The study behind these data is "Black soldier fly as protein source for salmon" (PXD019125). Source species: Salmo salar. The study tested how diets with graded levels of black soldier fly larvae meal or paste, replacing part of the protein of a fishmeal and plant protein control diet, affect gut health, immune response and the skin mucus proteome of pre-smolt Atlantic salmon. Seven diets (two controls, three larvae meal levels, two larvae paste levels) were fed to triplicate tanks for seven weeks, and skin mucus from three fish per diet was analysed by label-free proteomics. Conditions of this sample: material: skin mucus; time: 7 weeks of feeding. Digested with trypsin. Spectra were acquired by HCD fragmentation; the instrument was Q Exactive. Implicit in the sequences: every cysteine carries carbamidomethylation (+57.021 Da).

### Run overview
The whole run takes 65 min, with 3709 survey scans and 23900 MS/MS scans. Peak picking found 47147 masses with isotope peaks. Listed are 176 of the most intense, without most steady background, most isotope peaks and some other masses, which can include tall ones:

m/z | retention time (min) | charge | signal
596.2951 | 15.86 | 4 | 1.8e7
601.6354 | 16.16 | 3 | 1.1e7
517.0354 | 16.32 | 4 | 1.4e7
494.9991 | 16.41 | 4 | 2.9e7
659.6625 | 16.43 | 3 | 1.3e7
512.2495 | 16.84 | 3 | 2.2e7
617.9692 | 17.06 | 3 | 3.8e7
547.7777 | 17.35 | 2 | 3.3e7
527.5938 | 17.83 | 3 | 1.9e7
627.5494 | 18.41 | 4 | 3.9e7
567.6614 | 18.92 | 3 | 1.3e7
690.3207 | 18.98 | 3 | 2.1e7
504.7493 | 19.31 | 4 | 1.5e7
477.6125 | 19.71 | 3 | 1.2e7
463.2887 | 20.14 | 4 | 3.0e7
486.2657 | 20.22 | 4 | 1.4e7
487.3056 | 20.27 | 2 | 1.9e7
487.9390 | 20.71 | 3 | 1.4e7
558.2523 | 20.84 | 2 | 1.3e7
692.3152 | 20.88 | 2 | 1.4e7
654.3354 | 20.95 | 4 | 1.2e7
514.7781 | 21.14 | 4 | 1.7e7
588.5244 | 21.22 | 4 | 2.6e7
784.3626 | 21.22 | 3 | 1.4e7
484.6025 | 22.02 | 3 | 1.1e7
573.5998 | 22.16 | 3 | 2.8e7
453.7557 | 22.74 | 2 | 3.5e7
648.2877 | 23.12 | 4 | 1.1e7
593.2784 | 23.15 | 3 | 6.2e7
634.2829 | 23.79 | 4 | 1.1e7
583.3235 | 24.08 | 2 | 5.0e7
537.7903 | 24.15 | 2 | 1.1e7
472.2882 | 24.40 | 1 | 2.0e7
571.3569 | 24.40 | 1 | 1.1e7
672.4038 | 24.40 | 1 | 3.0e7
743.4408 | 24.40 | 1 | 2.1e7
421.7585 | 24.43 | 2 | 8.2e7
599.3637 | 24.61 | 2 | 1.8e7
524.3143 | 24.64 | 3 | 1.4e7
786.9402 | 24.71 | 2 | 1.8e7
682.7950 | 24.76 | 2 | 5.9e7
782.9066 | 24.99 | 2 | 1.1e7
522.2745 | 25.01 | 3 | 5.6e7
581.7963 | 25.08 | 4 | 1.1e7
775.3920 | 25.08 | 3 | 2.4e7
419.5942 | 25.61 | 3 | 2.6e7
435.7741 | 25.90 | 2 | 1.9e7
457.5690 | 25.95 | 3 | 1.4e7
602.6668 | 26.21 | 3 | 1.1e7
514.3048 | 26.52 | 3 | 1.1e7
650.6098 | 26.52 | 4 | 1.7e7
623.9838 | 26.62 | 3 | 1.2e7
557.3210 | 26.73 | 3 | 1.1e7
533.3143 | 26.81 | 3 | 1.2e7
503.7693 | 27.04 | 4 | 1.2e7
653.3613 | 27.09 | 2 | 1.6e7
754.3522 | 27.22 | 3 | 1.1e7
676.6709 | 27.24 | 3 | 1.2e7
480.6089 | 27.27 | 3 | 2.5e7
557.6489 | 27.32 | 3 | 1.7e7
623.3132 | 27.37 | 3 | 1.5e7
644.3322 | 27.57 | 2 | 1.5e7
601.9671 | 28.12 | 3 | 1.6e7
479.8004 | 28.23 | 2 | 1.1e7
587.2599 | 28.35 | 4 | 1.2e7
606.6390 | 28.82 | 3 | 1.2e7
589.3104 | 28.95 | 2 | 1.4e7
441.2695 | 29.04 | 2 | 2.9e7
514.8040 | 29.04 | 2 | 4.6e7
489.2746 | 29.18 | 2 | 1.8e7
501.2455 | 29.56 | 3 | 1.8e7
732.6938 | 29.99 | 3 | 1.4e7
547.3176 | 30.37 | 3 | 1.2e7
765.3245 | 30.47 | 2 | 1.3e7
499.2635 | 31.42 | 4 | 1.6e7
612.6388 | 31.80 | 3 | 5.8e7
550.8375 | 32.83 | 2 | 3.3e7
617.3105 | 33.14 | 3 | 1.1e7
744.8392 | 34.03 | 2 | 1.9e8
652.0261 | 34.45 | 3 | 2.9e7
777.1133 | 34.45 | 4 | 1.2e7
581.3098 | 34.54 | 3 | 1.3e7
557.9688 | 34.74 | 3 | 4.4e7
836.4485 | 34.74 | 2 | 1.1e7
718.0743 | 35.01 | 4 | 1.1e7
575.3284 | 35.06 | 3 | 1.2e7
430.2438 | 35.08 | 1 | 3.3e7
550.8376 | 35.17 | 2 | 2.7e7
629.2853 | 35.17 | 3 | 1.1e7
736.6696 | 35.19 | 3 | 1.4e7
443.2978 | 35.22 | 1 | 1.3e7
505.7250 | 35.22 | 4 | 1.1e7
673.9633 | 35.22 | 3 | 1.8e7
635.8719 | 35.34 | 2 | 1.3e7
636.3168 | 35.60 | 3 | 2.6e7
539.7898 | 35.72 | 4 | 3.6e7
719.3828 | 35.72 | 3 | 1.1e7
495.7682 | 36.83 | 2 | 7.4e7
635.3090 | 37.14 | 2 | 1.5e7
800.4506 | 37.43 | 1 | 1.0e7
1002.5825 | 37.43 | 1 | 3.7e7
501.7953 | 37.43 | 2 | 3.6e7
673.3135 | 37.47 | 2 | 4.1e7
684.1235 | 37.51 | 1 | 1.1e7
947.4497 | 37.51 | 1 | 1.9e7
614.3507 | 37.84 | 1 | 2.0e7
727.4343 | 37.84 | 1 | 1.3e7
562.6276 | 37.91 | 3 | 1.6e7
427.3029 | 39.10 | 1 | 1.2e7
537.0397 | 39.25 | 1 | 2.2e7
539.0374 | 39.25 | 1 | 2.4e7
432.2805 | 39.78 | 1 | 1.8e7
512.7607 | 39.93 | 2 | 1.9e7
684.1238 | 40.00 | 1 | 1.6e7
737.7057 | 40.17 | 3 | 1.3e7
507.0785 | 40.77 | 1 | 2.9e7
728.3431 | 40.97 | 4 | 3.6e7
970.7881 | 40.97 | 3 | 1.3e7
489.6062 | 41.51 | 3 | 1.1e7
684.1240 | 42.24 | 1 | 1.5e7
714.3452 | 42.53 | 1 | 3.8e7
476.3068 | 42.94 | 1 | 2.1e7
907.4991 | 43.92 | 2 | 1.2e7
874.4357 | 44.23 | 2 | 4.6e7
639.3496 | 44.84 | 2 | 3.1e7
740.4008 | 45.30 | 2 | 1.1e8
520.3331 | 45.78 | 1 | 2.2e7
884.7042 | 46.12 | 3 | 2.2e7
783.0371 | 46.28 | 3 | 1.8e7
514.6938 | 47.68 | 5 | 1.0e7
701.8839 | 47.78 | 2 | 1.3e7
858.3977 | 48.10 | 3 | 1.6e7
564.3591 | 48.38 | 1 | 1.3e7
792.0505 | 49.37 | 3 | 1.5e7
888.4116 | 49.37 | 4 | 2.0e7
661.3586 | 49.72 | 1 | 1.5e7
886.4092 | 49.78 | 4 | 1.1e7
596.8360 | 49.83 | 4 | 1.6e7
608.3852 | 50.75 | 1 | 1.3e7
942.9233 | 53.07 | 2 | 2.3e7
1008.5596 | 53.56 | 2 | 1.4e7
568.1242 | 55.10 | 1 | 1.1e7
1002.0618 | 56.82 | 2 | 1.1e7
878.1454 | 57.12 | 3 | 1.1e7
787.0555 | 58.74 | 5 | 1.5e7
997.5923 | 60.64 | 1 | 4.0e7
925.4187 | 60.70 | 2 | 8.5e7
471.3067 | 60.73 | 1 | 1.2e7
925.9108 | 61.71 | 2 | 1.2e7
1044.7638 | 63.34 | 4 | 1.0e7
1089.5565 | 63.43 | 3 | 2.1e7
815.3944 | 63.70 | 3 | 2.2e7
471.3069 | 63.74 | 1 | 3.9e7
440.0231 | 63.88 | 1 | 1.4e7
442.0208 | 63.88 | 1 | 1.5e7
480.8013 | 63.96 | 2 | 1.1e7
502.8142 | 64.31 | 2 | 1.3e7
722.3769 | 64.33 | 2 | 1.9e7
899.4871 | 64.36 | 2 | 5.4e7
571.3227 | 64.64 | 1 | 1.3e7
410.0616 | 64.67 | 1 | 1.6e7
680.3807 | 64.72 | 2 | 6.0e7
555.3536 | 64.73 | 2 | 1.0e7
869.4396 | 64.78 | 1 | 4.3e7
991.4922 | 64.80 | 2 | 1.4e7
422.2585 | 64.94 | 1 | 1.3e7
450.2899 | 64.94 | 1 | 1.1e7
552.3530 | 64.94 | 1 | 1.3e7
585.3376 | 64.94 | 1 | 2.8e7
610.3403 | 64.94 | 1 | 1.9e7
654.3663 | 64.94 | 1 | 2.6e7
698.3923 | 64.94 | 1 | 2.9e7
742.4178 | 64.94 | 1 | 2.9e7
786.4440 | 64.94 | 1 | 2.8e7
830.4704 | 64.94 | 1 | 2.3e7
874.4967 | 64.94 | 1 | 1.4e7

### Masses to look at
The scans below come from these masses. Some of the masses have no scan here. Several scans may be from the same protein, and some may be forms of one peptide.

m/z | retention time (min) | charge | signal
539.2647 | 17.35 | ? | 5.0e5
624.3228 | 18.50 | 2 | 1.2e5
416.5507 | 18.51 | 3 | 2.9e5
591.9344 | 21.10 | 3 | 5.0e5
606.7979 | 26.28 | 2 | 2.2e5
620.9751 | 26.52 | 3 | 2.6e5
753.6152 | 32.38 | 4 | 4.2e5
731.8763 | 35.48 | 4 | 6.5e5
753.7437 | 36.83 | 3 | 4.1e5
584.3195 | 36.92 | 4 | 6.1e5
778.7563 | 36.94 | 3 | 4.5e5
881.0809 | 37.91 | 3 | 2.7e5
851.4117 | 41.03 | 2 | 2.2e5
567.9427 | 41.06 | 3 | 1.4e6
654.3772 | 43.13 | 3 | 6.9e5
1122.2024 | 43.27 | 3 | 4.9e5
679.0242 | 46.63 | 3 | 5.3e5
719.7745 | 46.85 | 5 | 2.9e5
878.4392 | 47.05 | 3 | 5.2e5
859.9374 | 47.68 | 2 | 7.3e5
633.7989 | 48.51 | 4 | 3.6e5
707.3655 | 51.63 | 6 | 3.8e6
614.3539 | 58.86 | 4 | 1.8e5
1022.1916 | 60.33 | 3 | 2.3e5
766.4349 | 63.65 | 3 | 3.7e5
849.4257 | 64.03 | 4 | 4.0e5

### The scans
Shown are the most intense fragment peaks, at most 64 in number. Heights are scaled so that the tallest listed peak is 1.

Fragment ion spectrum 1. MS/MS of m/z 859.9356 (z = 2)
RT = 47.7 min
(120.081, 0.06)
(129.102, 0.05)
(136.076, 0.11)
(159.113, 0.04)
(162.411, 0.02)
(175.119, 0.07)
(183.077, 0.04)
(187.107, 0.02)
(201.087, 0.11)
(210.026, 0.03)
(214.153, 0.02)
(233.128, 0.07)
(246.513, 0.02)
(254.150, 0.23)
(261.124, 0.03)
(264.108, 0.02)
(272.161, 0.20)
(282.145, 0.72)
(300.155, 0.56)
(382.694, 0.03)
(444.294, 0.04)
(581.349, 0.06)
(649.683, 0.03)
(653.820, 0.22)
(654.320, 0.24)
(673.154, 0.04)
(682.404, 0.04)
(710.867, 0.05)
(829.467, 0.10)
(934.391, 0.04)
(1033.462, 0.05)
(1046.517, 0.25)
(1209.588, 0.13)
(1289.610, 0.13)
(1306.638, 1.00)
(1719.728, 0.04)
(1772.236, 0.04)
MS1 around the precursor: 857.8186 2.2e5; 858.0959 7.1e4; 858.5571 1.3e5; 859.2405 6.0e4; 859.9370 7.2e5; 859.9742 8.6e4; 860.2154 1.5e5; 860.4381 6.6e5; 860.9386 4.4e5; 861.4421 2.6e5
Sequence: [+42.0106]-ASVLPYGCFTHAVVR [0.99]
Annotation: F immonium = 120.081, Y immonium = 136.076, internal SV-CO = 159.113, y(1) = 175.119, b(2)-H2O = 183.077, internal SV = 187.107, b(2) = 201.087, internal PY-CO = 233.128, internal PY = 261.124, a(3) = 272.161, b(3)-H2O = 282.145, b(3) = 300.155, y(4) = 444.294, y(5) = 581.349, y(11)++ = 653.820, y(11)++ M+1 = 654.320, y(6) = 682.404, y(7) = 829.467, y(9) = 1046.517, y(10) = 1209.588, y(11)-NH3 = 1289.610, y(11) = 1306.638

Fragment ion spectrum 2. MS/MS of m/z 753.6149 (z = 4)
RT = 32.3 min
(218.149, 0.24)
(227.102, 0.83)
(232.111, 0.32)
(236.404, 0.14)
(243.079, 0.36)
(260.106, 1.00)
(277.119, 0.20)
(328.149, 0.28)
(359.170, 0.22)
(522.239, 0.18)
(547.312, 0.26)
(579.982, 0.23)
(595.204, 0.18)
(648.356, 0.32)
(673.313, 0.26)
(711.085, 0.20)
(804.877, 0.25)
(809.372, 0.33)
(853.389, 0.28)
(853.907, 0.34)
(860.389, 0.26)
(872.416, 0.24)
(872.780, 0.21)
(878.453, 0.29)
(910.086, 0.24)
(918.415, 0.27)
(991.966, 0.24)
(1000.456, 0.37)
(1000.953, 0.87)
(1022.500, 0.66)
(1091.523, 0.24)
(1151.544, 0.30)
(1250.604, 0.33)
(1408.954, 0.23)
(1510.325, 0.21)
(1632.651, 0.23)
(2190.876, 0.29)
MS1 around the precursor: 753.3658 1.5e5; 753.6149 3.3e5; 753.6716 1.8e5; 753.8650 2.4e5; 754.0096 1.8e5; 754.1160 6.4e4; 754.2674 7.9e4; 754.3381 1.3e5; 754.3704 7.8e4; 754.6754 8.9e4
Sequence: GIPETFGKVDNEETDKVESGETTTDLAK picked at isotope +1 [0.90]
Annotation: y(2) = 218.149, internal PET = 328.149, y(5) = 547.312, y(6) = 648.356, y(16)-NH3++ = 853.907, b(16)-NH3++ = 872.416, y(8) = 878.453, y(17)-NH3++ = 918.415, y(10) = 1022.500, y(11) = 1151.544, y(12) = 1250.604

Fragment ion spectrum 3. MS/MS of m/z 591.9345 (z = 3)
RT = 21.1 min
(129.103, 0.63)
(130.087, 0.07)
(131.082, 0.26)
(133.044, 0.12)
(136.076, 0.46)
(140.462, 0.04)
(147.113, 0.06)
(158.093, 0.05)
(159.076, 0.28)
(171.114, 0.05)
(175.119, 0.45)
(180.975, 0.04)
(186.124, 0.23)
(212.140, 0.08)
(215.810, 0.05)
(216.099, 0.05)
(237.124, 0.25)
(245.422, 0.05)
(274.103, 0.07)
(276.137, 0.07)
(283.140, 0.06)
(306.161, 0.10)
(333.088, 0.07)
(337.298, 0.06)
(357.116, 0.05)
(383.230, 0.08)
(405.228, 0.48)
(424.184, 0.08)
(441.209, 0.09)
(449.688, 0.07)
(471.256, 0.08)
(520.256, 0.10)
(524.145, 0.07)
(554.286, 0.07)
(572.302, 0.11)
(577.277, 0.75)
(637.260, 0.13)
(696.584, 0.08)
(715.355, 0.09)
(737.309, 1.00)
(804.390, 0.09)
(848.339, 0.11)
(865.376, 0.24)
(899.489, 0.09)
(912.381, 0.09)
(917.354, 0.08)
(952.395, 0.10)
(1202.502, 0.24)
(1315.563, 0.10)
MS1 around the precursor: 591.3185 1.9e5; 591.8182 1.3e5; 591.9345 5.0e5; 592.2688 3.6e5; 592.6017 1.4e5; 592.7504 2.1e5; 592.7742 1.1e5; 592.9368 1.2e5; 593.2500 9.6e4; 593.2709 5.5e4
Sequence: TGDGKISYSQCGDVMR [0.99]
Annotation: a(2) = 131.082, C(cam) immonium = 133.044, Y immonium = 136.076, y(1)-NH3 = 158.093, b(2) = 159.076, y(1) = 175.119, internal GK = 186.124, internal SQ = 216.099, b(3) = 274.103, y(2) = 306.161, internal CGD = 333.088, y(3) = 405.228, y(7)-H2O++ = 424.184, b(5)-H2O = 441.209, y(4) = 520.256, b(6) = 572.302, y(5) = 577.277, y(6) = 737.309, b(8)-H2O = 804.390, y(7)-NH3 = 848.339, y(8) = 952.395, y(10) = 1202.502

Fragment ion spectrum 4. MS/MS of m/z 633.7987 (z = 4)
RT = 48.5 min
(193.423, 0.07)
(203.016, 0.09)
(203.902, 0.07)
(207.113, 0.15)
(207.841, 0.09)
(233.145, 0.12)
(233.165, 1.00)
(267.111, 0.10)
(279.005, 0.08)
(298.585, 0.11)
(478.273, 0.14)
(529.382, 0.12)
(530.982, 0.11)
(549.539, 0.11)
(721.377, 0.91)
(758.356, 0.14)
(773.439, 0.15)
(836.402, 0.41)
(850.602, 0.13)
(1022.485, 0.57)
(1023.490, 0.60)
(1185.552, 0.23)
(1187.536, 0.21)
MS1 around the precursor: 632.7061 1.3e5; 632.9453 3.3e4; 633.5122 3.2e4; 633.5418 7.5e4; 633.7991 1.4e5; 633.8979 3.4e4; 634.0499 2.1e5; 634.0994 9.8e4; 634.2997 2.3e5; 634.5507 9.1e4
Sequence: FISFEHGGQDTKYWDGWFGVR [0.90]
Annotation: a(2) = 233.165, y(4) = 478.273, y(6) = 721.377, y(7) = 836.402, y(8) = 1022.485, y(8) M+1 = 1023.490, y(9) = 1185.552

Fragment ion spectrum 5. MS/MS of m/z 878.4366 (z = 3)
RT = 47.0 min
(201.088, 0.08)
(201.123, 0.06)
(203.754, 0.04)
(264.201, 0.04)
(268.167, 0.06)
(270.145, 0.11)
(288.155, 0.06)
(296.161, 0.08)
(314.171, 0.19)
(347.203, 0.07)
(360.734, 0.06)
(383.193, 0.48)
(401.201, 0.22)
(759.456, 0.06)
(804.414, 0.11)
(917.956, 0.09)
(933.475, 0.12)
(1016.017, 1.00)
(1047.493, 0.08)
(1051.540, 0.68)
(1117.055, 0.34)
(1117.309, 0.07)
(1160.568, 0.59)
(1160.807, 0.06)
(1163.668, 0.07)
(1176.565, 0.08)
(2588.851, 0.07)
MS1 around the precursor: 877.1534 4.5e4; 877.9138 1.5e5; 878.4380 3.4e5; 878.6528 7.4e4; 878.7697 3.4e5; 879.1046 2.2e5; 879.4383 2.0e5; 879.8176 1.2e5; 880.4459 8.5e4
Sequence: [+42.0106]-ASLSMAPVNIFRQGADEEKAETAR [0.90]
Annotation: b(2) = 201.088, internal SL = 201.123, internal APV = 268.167, internal SLS-H2O = 270.145, internal SLS = 288.155, b(3)-H2O = 296.161, b(3) = 314.171, y(3) = 347.203, b(4)-H2O = 383.193, b(4) = 401.201, y(7) = 804.414, y(16)++ = 917.956, y(8) = 933.475, y(18)++ = 1016.017, y(19)++ = 1051.540, y(20)++ = 1117.055, y(21)++ = 1160.568, y(11) = 1176.565

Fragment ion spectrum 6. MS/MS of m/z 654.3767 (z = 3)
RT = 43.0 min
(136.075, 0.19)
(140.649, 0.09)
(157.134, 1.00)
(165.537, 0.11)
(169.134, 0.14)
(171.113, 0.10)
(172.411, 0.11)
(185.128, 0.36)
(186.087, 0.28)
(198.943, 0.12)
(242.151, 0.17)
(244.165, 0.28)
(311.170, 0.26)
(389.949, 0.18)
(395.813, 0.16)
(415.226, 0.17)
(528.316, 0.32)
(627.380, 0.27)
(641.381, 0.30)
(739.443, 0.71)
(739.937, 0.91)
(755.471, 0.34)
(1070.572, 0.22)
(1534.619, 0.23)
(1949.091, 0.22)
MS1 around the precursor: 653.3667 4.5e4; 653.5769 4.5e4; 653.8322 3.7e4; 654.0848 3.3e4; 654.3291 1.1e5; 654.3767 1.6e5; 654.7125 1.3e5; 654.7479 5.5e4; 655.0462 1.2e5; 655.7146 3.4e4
Sequence: ALGQNPVNAEVLKVLGNPK [0.99]
Annotation: a(2) = 157.134, internal LG = 171.113, b(2) = 185.128, internal GQ = 186.087, b(3) = 242.151, y(2) = 244.165, internal NPV = 311.170, y(4) = 415.226, y(5) = 528.316, y(6) = 627.380, y(12)++ = 641.381, y(14)++ = 739.443, y(7) = 755.471

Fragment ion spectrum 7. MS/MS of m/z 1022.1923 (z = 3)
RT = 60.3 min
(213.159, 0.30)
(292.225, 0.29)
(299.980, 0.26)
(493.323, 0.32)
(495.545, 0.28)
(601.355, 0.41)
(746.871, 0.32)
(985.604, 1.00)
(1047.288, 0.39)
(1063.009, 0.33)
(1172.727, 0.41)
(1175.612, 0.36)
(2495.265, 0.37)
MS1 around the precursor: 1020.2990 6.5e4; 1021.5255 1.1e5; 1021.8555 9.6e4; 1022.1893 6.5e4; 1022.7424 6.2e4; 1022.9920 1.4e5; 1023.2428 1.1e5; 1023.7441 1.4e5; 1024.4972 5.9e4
Sequence: VLVDMSKTQDDEVGDGTTSVTVLAAELLR picked at isotope +2 [0.60]
Annotation: b(2) = 213.159, y(5) = 601.355, y(9) = 985.604

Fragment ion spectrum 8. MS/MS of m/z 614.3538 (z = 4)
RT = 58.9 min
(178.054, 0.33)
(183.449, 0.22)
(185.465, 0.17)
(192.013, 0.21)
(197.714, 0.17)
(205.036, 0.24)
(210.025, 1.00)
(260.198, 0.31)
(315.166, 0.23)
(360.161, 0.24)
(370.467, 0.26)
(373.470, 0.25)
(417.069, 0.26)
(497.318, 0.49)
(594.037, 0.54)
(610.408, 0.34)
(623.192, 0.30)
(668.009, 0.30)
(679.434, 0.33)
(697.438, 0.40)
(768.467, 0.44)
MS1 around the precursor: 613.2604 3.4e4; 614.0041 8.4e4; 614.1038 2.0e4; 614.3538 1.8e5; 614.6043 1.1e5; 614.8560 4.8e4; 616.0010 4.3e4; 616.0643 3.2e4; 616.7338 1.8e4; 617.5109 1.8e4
Sequence: RQVLLSAAEAAEMILRVDNIIK picked at isotope +1 [0.60]
Annotation: y(2) = 260.198, b(4) = 497.318, b(5) = 610.408, b(6)-H2O = 679.434, b(6) = 697.438, b(7) = 768.467

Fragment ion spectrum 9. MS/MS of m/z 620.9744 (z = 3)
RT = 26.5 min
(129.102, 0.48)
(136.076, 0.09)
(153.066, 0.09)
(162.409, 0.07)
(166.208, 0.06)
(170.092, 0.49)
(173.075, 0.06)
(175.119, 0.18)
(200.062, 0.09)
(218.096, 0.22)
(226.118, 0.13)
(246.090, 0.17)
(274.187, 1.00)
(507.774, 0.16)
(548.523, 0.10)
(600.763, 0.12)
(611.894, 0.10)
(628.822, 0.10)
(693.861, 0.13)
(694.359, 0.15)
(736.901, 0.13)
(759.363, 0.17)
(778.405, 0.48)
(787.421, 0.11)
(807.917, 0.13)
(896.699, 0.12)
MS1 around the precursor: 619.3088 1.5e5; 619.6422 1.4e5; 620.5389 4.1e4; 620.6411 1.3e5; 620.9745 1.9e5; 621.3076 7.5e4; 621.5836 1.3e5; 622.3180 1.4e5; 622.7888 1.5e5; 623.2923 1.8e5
Sequence: NMLDFPQHVSSSKDVR picked at isotope +1 [0.90]
Annotation: y(1) = 175.119, a(2) = 218.096, internal PQ = 226.118, b(2) = 246.090, y(2) = 274.187, y(9)++ = 507.774, y(12)++ = 693.861, y(12)++ M+1 = 694.359, y(7) = 778.405, y(14)++ = 807.917

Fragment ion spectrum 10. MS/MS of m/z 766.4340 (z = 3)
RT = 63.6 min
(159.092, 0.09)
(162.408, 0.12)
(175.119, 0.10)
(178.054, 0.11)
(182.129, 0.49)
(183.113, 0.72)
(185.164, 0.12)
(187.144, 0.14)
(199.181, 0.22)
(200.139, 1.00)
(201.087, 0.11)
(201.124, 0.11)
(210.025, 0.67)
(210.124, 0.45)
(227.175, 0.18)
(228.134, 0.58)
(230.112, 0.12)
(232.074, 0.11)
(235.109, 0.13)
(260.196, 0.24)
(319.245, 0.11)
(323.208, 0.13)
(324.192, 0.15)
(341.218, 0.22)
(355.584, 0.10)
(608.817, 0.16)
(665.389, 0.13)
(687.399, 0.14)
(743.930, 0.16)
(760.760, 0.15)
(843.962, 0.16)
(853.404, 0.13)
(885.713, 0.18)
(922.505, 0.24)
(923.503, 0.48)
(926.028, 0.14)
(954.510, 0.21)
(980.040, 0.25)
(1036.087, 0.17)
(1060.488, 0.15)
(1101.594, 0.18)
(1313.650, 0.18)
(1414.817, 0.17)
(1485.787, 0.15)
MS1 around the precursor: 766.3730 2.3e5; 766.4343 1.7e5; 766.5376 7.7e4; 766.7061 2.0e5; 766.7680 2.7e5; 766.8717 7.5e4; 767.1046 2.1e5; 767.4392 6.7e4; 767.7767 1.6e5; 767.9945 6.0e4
Sequence: QVLLSAAEAAEMILRVDNIIK [0.90]
Annotation: y(3)++ = 187.144, a(2) = 200.139, b(2)-H2O = 210.124, b(2) = 228.134, internal SAA = 230.112, y(2) = 260.196, b(3)-H2O = 323.208, b(3)-NH3 = 324.192, b(3) = 341.218, b(7)-H2O = 665.389, prec-NH3+++ = 760.760, y(17)++ = 922.505, b(10) = 954.510, y(12) = 1414.817

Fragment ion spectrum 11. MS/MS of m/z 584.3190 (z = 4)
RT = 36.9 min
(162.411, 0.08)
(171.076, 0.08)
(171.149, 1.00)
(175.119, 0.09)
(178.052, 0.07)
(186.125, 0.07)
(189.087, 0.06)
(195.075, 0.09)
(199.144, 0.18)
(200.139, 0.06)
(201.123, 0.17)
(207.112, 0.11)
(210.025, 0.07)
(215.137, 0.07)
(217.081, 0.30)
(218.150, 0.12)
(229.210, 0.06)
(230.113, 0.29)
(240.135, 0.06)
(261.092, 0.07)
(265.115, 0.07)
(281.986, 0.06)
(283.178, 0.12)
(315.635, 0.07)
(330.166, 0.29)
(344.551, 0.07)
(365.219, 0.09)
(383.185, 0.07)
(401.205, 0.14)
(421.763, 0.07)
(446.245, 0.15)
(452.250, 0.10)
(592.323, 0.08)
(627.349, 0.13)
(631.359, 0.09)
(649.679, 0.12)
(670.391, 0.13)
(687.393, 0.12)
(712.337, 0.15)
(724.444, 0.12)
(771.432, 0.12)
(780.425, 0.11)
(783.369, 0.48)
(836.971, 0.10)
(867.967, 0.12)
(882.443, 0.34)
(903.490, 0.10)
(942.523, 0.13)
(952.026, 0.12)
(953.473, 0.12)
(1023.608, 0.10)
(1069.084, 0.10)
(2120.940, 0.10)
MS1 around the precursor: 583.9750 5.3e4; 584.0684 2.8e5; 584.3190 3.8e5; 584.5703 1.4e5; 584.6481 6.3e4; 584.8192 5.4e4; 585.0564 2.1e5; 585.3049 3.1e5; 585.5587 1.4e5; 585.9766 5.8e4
Sequence: VVTDLALRTPGKEAVAMESFAK picked at isotope +1 [0.90]
Annotation: a(2) = 171.149, internal GK = 186.125, internal TD-CO = 189.087, b(2) = 199.144, y(2)-H2O = 200.139, y(2)-NH3 = 201.123, internal TD = 217.081, y(2) = 218.150, internal ME = 261.092, internal PGK = 283.178, internal TDL = 330.166, y(3) = 365.219, y(7)-H2O++ = 383.185, internal TDLA = 401.205, y(4) = 452.250, y(6) = 712.337, y(7) = 783.369, y(16)++ = 867.967, y(8) = 882.443, y(17)++ = 903.490, y(9) = 953.473

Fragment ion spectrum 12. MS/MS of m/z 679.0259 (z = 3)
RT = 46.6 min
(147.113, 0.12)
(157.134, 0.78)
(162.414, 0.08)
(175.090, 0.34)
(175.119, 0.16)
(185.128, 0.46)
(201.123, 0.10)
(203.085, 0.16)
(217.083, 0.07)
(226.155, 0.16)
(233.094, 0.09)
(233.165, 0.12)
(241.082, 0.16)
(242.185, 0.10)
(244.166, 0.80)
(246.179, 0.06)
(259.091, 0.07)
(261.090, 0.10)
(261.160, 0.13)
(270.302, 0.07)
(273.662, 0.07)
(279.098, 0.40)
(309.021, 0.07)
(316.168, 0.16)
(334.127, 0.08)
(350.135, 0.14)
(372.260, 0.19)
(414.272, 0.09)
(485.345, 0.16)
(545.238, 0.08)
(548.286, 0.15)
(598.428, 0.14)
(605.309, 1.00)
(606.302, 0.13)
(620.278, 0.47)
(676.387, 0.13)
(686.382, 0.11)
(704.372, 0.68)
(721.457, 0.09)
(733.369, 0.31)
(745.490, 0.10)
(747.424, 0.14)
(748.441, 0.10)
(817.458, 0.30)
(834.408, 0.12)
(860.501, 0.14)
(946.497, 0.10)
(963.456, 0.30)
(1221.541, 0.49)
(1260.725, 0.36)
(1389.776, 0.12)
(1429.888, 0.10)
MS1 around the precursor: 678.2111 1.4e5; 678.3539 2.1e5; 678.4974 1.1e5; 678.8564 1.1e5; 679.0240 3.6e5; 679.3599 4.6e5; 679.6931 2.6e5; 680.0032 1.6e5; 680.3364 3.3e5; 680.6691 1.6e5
Sequence: ALMAMEQGEESLFIIKPK [0.99]
Annotation: y(1) = 147.113, a(2) = 157.134, b(2) = 185.128, y(2)-H2O = 226.155, y(2) = 244.166, b(3) = 316.168, internal MAM = 334.127, y(3) = 372.260, y(4) = 485.345, y(5) = 598.428, y(12)-NH3++ = 686.382, y(6) = 745.490, y(11) = 1260.725
Probable co-eluting peptide: FRSNDITEEELVGLMER [z=3] - y(1) = 175.119, y(4) = 548.286, y(5) = 605.309, b(5) = 620.278, y(6) = 704.372, y(7) = 817.458, b(7) = 834.408, y(8) = 946.497, b(8) = 963.456, b(10) = 1221.541

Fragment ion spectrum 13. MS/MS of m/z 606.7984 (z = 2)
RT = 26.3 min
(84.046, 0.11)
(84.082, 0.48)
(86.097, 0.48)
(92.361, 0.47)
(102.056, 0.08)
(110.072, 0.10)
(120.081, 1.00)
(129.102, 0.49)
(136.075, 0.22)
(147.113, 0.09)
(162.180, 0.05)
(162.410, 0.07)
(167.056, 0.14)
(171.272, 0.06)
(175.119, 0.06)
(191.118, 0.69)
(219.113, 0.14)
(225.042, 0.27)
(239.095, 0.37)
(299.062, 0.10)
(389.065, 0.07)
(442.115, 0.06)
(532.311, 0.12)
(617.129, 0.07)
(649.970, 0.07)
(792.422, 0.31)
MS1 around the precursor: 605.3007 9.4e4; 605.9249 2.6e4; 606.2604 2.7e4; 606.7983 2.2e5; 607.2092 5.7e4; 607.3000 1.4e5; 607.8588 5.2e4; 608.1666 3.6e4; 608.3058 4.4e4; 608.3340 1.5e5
Sequence: AFSDPYVQSAK [0.90]
Annotation: Q-NH3 immonium = 84.046, K-NH3 immonium = 84.082, F immonium = 120.081, y(1)-H2O = 129.102, Y immonium = 136.075, y(1) = 147.113, a(2) = 191.118, b(2) = 219.113, y(5) = 532.311, y(7) = 792.422

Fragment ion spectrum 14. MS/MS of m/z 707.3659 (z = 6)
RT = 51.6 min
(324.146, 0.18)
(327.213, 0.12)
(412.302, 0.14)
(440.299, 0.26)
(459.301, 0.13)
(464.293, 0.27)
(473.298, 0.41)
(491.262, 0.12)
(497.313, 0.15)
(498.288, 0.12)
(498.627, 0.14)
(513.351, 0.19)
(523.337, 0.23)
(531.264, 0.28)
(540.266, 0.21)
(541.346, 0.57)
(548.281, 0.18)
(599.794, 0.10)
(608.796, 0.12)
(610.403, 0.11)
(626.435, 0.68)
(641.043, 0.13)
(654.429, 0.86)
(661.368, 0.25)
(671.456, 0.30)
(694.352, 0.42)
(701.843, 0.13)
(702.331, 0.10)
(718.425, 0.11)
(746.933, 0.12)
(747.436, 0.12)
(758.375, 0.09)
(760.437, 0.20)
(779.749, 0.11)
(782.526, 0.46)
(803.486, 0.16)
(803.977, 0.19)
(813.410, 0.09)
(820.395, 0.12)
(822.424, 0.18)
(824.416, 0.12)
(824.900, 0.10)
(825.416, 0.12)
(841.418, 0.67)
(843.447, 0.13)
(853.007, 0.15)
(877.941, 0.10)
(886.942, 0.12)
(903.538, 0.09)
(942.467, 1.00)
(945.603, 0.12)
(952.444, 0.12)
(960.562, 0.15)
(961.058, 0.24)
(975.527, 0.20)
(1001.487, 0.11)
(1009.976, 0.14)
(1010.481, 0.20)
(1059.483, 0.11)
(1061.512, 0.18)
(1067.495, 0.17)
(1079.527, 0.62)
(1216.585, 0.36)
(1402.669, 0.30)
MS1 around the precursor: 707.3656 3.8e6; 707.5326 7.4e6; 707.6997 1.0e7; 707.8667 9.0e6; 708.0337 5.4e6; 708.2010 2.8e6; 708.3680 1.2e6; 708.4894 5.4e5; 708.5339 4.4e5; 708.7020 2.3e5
Sequence: unassigned

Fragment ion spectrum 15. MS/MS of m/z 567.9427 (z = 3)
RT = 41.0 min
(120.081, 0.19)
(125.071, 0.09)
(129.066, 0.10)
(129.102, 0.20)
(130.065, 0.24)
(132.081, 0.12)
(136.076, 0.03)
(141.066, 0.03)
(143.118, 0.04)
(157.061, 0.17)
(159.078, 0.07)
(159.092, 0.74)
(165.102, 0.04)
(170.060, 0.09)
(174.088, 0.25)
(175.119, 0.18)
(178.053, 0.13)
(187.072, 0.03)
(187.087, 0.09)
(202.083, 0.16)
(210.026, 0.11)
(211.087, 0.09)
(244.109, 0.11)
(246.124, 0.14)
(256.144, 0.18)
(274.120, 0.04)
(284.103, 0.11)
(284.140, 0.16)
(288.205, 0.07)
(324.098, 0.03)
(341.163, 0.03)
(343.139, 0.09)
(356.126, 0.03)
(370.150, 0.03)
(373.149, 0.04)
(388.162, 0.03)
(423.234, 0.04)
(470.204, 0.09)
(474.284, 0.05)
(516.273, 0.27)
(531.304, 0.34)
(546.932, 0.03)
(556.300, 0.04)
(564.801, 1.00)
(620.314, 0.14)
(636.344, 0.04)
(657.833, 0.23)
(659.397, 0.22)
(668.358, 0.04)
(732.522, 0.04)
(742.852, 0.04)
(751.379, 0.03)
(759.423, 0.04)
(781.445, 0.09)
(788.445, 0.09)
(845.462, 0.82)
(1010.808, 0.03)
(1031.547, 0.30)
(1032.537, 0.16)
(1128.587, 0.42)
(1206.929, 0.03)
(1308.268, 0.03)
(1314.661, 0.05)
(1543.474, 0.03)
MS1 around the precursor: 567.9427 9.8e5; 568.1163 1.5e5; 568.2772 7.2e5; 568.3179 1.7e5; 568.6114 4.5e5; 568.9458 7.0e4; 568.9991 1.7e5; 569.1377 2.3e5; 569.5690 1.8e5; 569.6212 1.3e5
Sequence: NSWGEPWGEKGWLR [0.99]
Annotation: internal GE-CO = 159.078, W immonium = 159.092, a(2) = 174.088, y(1) = 175.119, internal GE = 187.072, b(2) = 202.083, internal WG = 244.109, internal SW-CO = 246.124, internal PW-CO = 256.144, internal SW = 274.120, internal PW = 284.140, y(2) = 288.205, internal PWG = 341.163, b(3)-H2O = 370.150, internal WGE = 373.149, b(3) = 388.162, y(7)++ = 423.234, internal WGEP = 470.204, y(3) = 474.284, y(8)++ = 516.273, y(4) = 531.304, y(9)++ = 564.801, y(10)-H2O++ = 620.314, y(11)++ = 657.833, y(5) = 659.397, y(6) = 788.445, y(7) = 845.462, y(8) = 1031.547, y(9) = 1128.587, y(11) = 1314.661

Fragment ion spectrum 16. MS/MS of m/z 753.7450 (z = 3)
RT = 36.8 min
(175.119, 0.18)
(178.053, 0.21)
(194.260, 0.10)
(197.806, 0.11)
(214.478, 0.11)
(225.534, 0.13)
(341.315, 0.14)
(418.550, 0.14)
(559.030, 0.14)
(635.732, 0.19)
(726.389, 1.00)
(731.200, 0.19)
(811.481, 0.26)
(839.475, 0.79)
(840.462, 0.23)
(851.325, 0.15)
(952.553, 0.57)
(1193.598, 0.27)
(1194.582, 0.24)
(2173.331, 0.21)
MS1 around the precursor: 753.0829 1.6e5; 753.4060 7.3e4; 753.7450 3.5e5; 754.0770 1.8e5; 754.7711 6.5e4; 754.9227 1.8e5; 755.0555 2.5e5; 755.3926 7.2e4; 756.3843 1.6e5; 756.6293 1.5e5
Sequence: RLENVNILIANTGMDTDKIK picked at isotope +1 [0.60]
Annotation: b(6) = 726.389, a(7) = 811.481, b(7) = 839.475, b(8) = 952.553, y(11) = 1193.598

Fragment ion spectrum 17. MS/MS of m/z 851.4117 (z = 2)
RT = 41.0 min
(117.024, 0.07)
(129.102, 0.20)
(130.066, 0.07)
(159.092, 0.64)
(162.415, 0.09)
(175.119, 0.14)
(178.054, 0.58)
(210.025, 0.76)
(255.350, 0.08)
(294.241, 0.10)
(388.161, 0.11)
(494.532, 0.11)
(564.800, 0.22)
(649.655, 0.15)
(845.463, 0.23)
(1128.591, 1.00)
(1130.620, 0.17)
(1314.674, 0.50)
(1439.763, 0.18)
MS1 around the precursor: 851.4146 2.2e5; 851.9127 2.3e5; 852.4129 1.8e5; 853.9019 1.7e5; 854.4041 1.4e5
The same neutral mass as scan 15, in a different charge state and at about the same time. The peaks in common include scan 15's b(3), y(1), y(7), y(9), y(9)++ and y(11).
Sequence: NSWGEPWGEKGWLR [0.90]
Annotation: W immonium = 159.092, y(1) = 175.119, b(3) = 388.161, y(9)++ = 564.800, y(7) = 845.463, y(9) = 1128.591, y(11) = 1314.674

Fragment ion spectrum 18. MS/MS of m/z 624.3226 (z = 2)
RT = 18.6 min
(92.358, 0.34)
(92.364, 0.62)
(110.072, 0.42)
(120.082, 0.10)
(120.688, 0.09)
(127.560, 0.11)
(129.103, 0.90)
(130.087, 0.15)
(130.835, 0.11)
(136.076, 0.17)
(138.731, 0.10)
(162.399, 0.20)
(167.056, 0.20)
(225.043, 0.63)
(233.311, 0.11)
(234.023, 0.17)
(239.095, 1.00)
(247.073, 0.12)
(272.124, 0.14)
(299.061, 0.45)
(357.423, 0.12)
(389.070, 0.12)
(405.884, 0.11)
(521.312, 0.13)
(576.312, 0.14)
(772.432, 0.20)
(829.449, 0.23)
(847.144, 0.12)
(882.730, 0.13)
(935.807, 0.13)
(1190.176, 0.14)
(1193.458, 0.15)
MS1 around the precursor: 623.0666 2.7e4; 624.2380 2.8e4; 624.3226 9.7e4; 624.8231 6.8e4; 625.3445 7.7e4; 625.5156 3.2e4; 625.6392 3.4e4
Sequence: VGDFGPVSGREK [0.90]
Annotation: F immonium = 120.082, a(2) = 129.103, y(1)-NH3 = 130.087, b(3) = 272.124, y(5) = 576.312, y(7) = 772.432, y(8) = 829.449

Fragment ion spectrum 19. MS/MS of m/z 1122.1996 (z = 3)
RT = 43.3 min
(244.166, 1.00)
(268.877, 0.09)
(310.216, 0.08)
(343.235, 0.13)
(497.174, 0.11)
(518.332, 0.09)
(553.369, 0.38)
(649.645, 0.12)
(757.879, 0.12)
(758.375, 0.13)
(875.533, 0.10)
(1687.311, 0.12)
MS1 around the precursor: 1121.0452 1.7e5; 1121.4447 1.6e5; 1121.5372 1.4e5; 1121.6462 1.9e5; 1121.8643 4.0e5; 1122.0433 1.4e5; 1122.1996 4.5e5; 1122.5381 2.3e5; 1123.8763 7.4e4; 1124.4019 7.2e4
Sequence: IVTSAYKGGSGSQYN[+0.9840]LALEEDCMYGDPIVPK picked at isotope +1 [0.30]; IVTSAYKGGSGSQYNLALEEDCMYGDPIVPK picked at isotope +2 [0.25]; IVTSAYKGGSGSQ[+0.9840]YNLALEEDCMYGDPIVPK picked at isotope +1 [0.05]
Annotation, taking the likeliest candidate: y(2) = 244.166, y(3) = 343.235, y(5) = 553.369

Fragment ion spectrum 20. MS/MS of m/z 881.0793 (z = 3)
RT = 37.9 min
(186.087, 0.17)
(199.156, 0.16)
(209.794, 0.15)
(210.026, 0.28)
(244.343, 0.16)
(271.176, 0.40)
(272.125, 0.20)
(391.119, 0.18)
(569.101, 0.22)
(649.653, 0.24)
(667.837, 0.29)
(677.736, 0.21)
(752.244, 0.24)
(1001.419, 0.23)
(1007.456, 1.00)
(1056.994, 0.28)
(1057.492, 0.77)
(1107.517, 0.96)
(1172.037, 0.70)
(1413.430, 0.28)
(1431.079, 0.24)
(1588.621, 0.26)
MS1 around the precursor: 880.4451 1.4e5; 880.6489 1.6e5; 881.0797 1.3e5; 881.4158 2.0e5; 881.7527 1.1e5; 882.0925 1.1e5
Sequence: AGGIETVANEYSDRSTPACVSFGPR [0.90]
Annotation: b(3) = 186.087, y(12)++ = 667.837, y(18)++ = 1007.456, y(19)++ = 1056.994, y(20)++ = 1107.517, y(21)++ = 1172.037

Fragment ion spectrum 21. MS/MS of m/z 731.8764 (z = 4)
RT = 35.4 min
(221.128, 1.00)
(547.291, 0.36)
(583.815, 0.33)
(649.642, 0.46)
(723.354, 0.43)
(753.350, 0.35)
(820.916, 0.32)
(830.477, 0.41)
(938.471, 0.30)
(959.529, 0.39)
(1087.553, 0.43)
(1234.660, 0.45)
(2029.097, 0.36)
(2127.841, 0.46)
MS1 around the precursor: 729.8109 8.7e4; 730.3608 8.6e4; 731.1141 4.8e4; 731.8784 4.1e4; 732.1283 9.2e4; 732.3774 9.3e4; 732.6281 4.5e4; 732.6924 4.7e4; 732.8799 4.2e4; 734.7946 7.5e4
Sequence: QALKDAAVDHGNDQVKFQEDLLNISR [0.60]
Annotation: b(14)-H2O++ = 723.354, y(7) = 830.477, y(16)++ = 938.471, y(8) = 959.529, y(9) = 1087.553, y(10) = 1234.660

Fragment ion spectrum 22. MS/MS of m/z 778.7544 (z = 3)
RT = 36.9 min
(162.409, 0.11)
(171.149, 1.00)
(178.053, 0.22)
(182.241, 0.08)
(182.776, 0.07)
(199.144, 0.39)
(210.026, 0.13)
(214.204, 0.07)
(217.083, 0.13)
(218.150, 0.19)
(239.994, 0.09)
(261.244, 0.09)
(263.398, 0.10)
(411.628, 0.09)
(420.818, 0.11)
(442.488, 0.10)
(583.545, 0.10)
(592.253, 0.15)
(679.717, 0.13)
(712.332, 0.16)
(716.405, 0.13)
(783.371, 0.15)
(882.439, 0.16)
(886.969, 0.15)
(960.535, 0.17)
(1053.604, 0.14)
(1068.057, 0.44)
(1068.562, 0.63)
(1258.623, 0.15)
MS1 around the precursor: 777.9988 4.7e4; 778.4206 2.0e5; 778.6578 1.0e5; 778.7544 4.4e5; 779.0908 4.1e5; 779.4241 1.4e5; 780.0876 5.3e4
Sequence: VVTDLALRTPGKEAVAMESFAK picked at isotope +1 [0.60]
Annotation: a(2) = 171.149, b(2) = 199.144, internal TD = 217.083, y(2) = 218.150, y(6) = 712.332, y(7) = 783.371, y(8) = 882.439, y(20)++ = 1068.057, y(20)++ M+1 = 1068.562

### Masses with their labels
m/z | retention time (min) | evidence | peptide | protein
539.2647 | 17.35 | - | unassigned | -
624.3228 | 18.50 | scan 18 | VGDFGPVSGREK | Cathepsin Z (A0A1S3LC09)
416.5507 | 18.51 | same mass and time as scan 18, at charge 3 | VGDFGPVSGREK | Cathepsin Z (A0A1S3LC09)
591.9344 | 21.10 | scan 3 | TGDGKISYSQCGDVMR | Myosin light polypeptide 6 isoform X1 (A0A1S3LK21)
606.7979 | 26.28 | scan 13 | AFSDPYVQSAK | Heat shock 70 kDa protein 4 (A0A1S3LNZ2)
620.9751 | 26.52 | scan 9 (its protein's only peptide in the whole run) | NMLDFPQHVSSSKDVR picked at isotope +1 | MEPD (rests on one peptide)
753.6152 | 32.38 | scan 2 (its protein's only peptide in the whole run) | GIPETFGKVDNEETDKVESGETTTDLAK picked at isotope +1 | DDAH2 (rests on one peptide)
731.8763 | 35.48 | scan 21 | QALKDAAVDHGNDQVKFQEDLLNISR (uncertain) | TCPB, if the peptide is right
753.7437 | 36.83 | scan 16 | RLENVNILIANTGMDTDKIK picked at isotope +1 (uncertain) | TCPB, if the peptide is right
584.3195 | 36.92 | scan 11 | VVTDLALRTPGKEAVAMESFAK picked at isotope +1 | TCPB
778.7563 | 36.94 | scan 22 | VVTDLALRTPGKEAVAMESFAK picked at isotope +1 (uncertain) | TCPB, if the peptide is right
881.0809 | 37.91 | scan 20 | AGGIETVANEYSDRSTPACVSFGPR | a variant or close relative of Heat shock 70 kDa protein 4 (A0A1S3LNZ2)
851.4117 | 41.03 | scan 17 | NSWGEPWGEKGWLR | Cathepsin Z (A0A1S3LC09)
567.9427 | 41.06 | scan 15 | NSWGEPWGEKGWLR | Cathepsin Z (A0A1S3LC09)
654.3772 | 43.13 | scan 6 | ALGQNPVNAEVLKVLGNPK | Myosin light polypeptide 6 isoform X1 (A0A1S3LK21)
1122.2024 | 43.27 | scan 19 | IVTSAYKGGSGSQYN[+0.9840]LALEEDCMYGDPIVPK picked at isotope +1 (only a guess) | Cathepsin Z (A0A1S3LC09), if the peptide is right
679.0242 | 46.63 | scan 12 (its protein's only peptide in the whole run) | ALMAMEQGEESLFIIKPK | FKBP4 (rests on one peptide)
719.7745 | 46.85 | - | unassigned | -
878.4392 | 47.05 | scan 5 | [+42.0106]-ASLSMAPVNIFRQGADEEKAETAR | TCPB
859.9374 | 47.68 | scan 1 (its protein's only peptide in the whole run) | [+42.0106]-ASVLPYGCFTHAVVR | DDAH2 (rests on one peptide)
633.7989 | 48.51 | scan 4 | FISFEHGGQDTKYWDGWFGVR | fbxo2
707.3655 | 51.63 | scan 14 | unassigned | -
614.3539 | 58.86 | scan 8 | RQVLLSAAEAAEMILRVDNIIK picked at isotope +1 (uncertain) | TCPB, if the peptide is right
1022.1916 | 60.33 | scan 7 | VLVDMSKTQDDEVGDGTTSVTVLAAELLR picked at isotope +2 (uncertain) | TCPB, if the peptide is right
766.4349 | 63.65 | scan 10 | QVLLSAAEAAEMILRVDNIIK | TCPB
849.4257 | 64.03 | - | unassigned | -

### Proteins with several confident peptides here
- Scans 1 and 2: 2 peptides of N(G),N(G)-dimethylarginine dimethylaminohydrolase 2 (DDAH2, B5X0W7). These scans cover residues 2-44 of its 292 residues.
- Scans 3 and 6: 2 peptides of Myosin light polypeptide 6 isoform X1 (LOC106567035, A0A1S3LK21). These scans cover residues 85-119 of its 216 residues.
- Scans 5, 10 and 11: 3 peptides of T-complex protein 1 subunit beta (TCPB, B5X2M8). These scans cover residues 2-25, 420-441 and 502-522 of its 535 residues. Scans 7, 8, 16, 21 and 22 may belong here too.
- Scans 13 and 20: 2 peptides of Heat shock 70 kDa protein 4 (LOC106567497, A0A1S3LNZ2) or of its close relatives.
- Scans 15, 17 and 18: 2 peptides of Cathepsin Z (LOC106565426, A0A1S3LC09). These scans cover residues 180-191 and 252-265 of its 299 residues. Scan 19 may belong here too.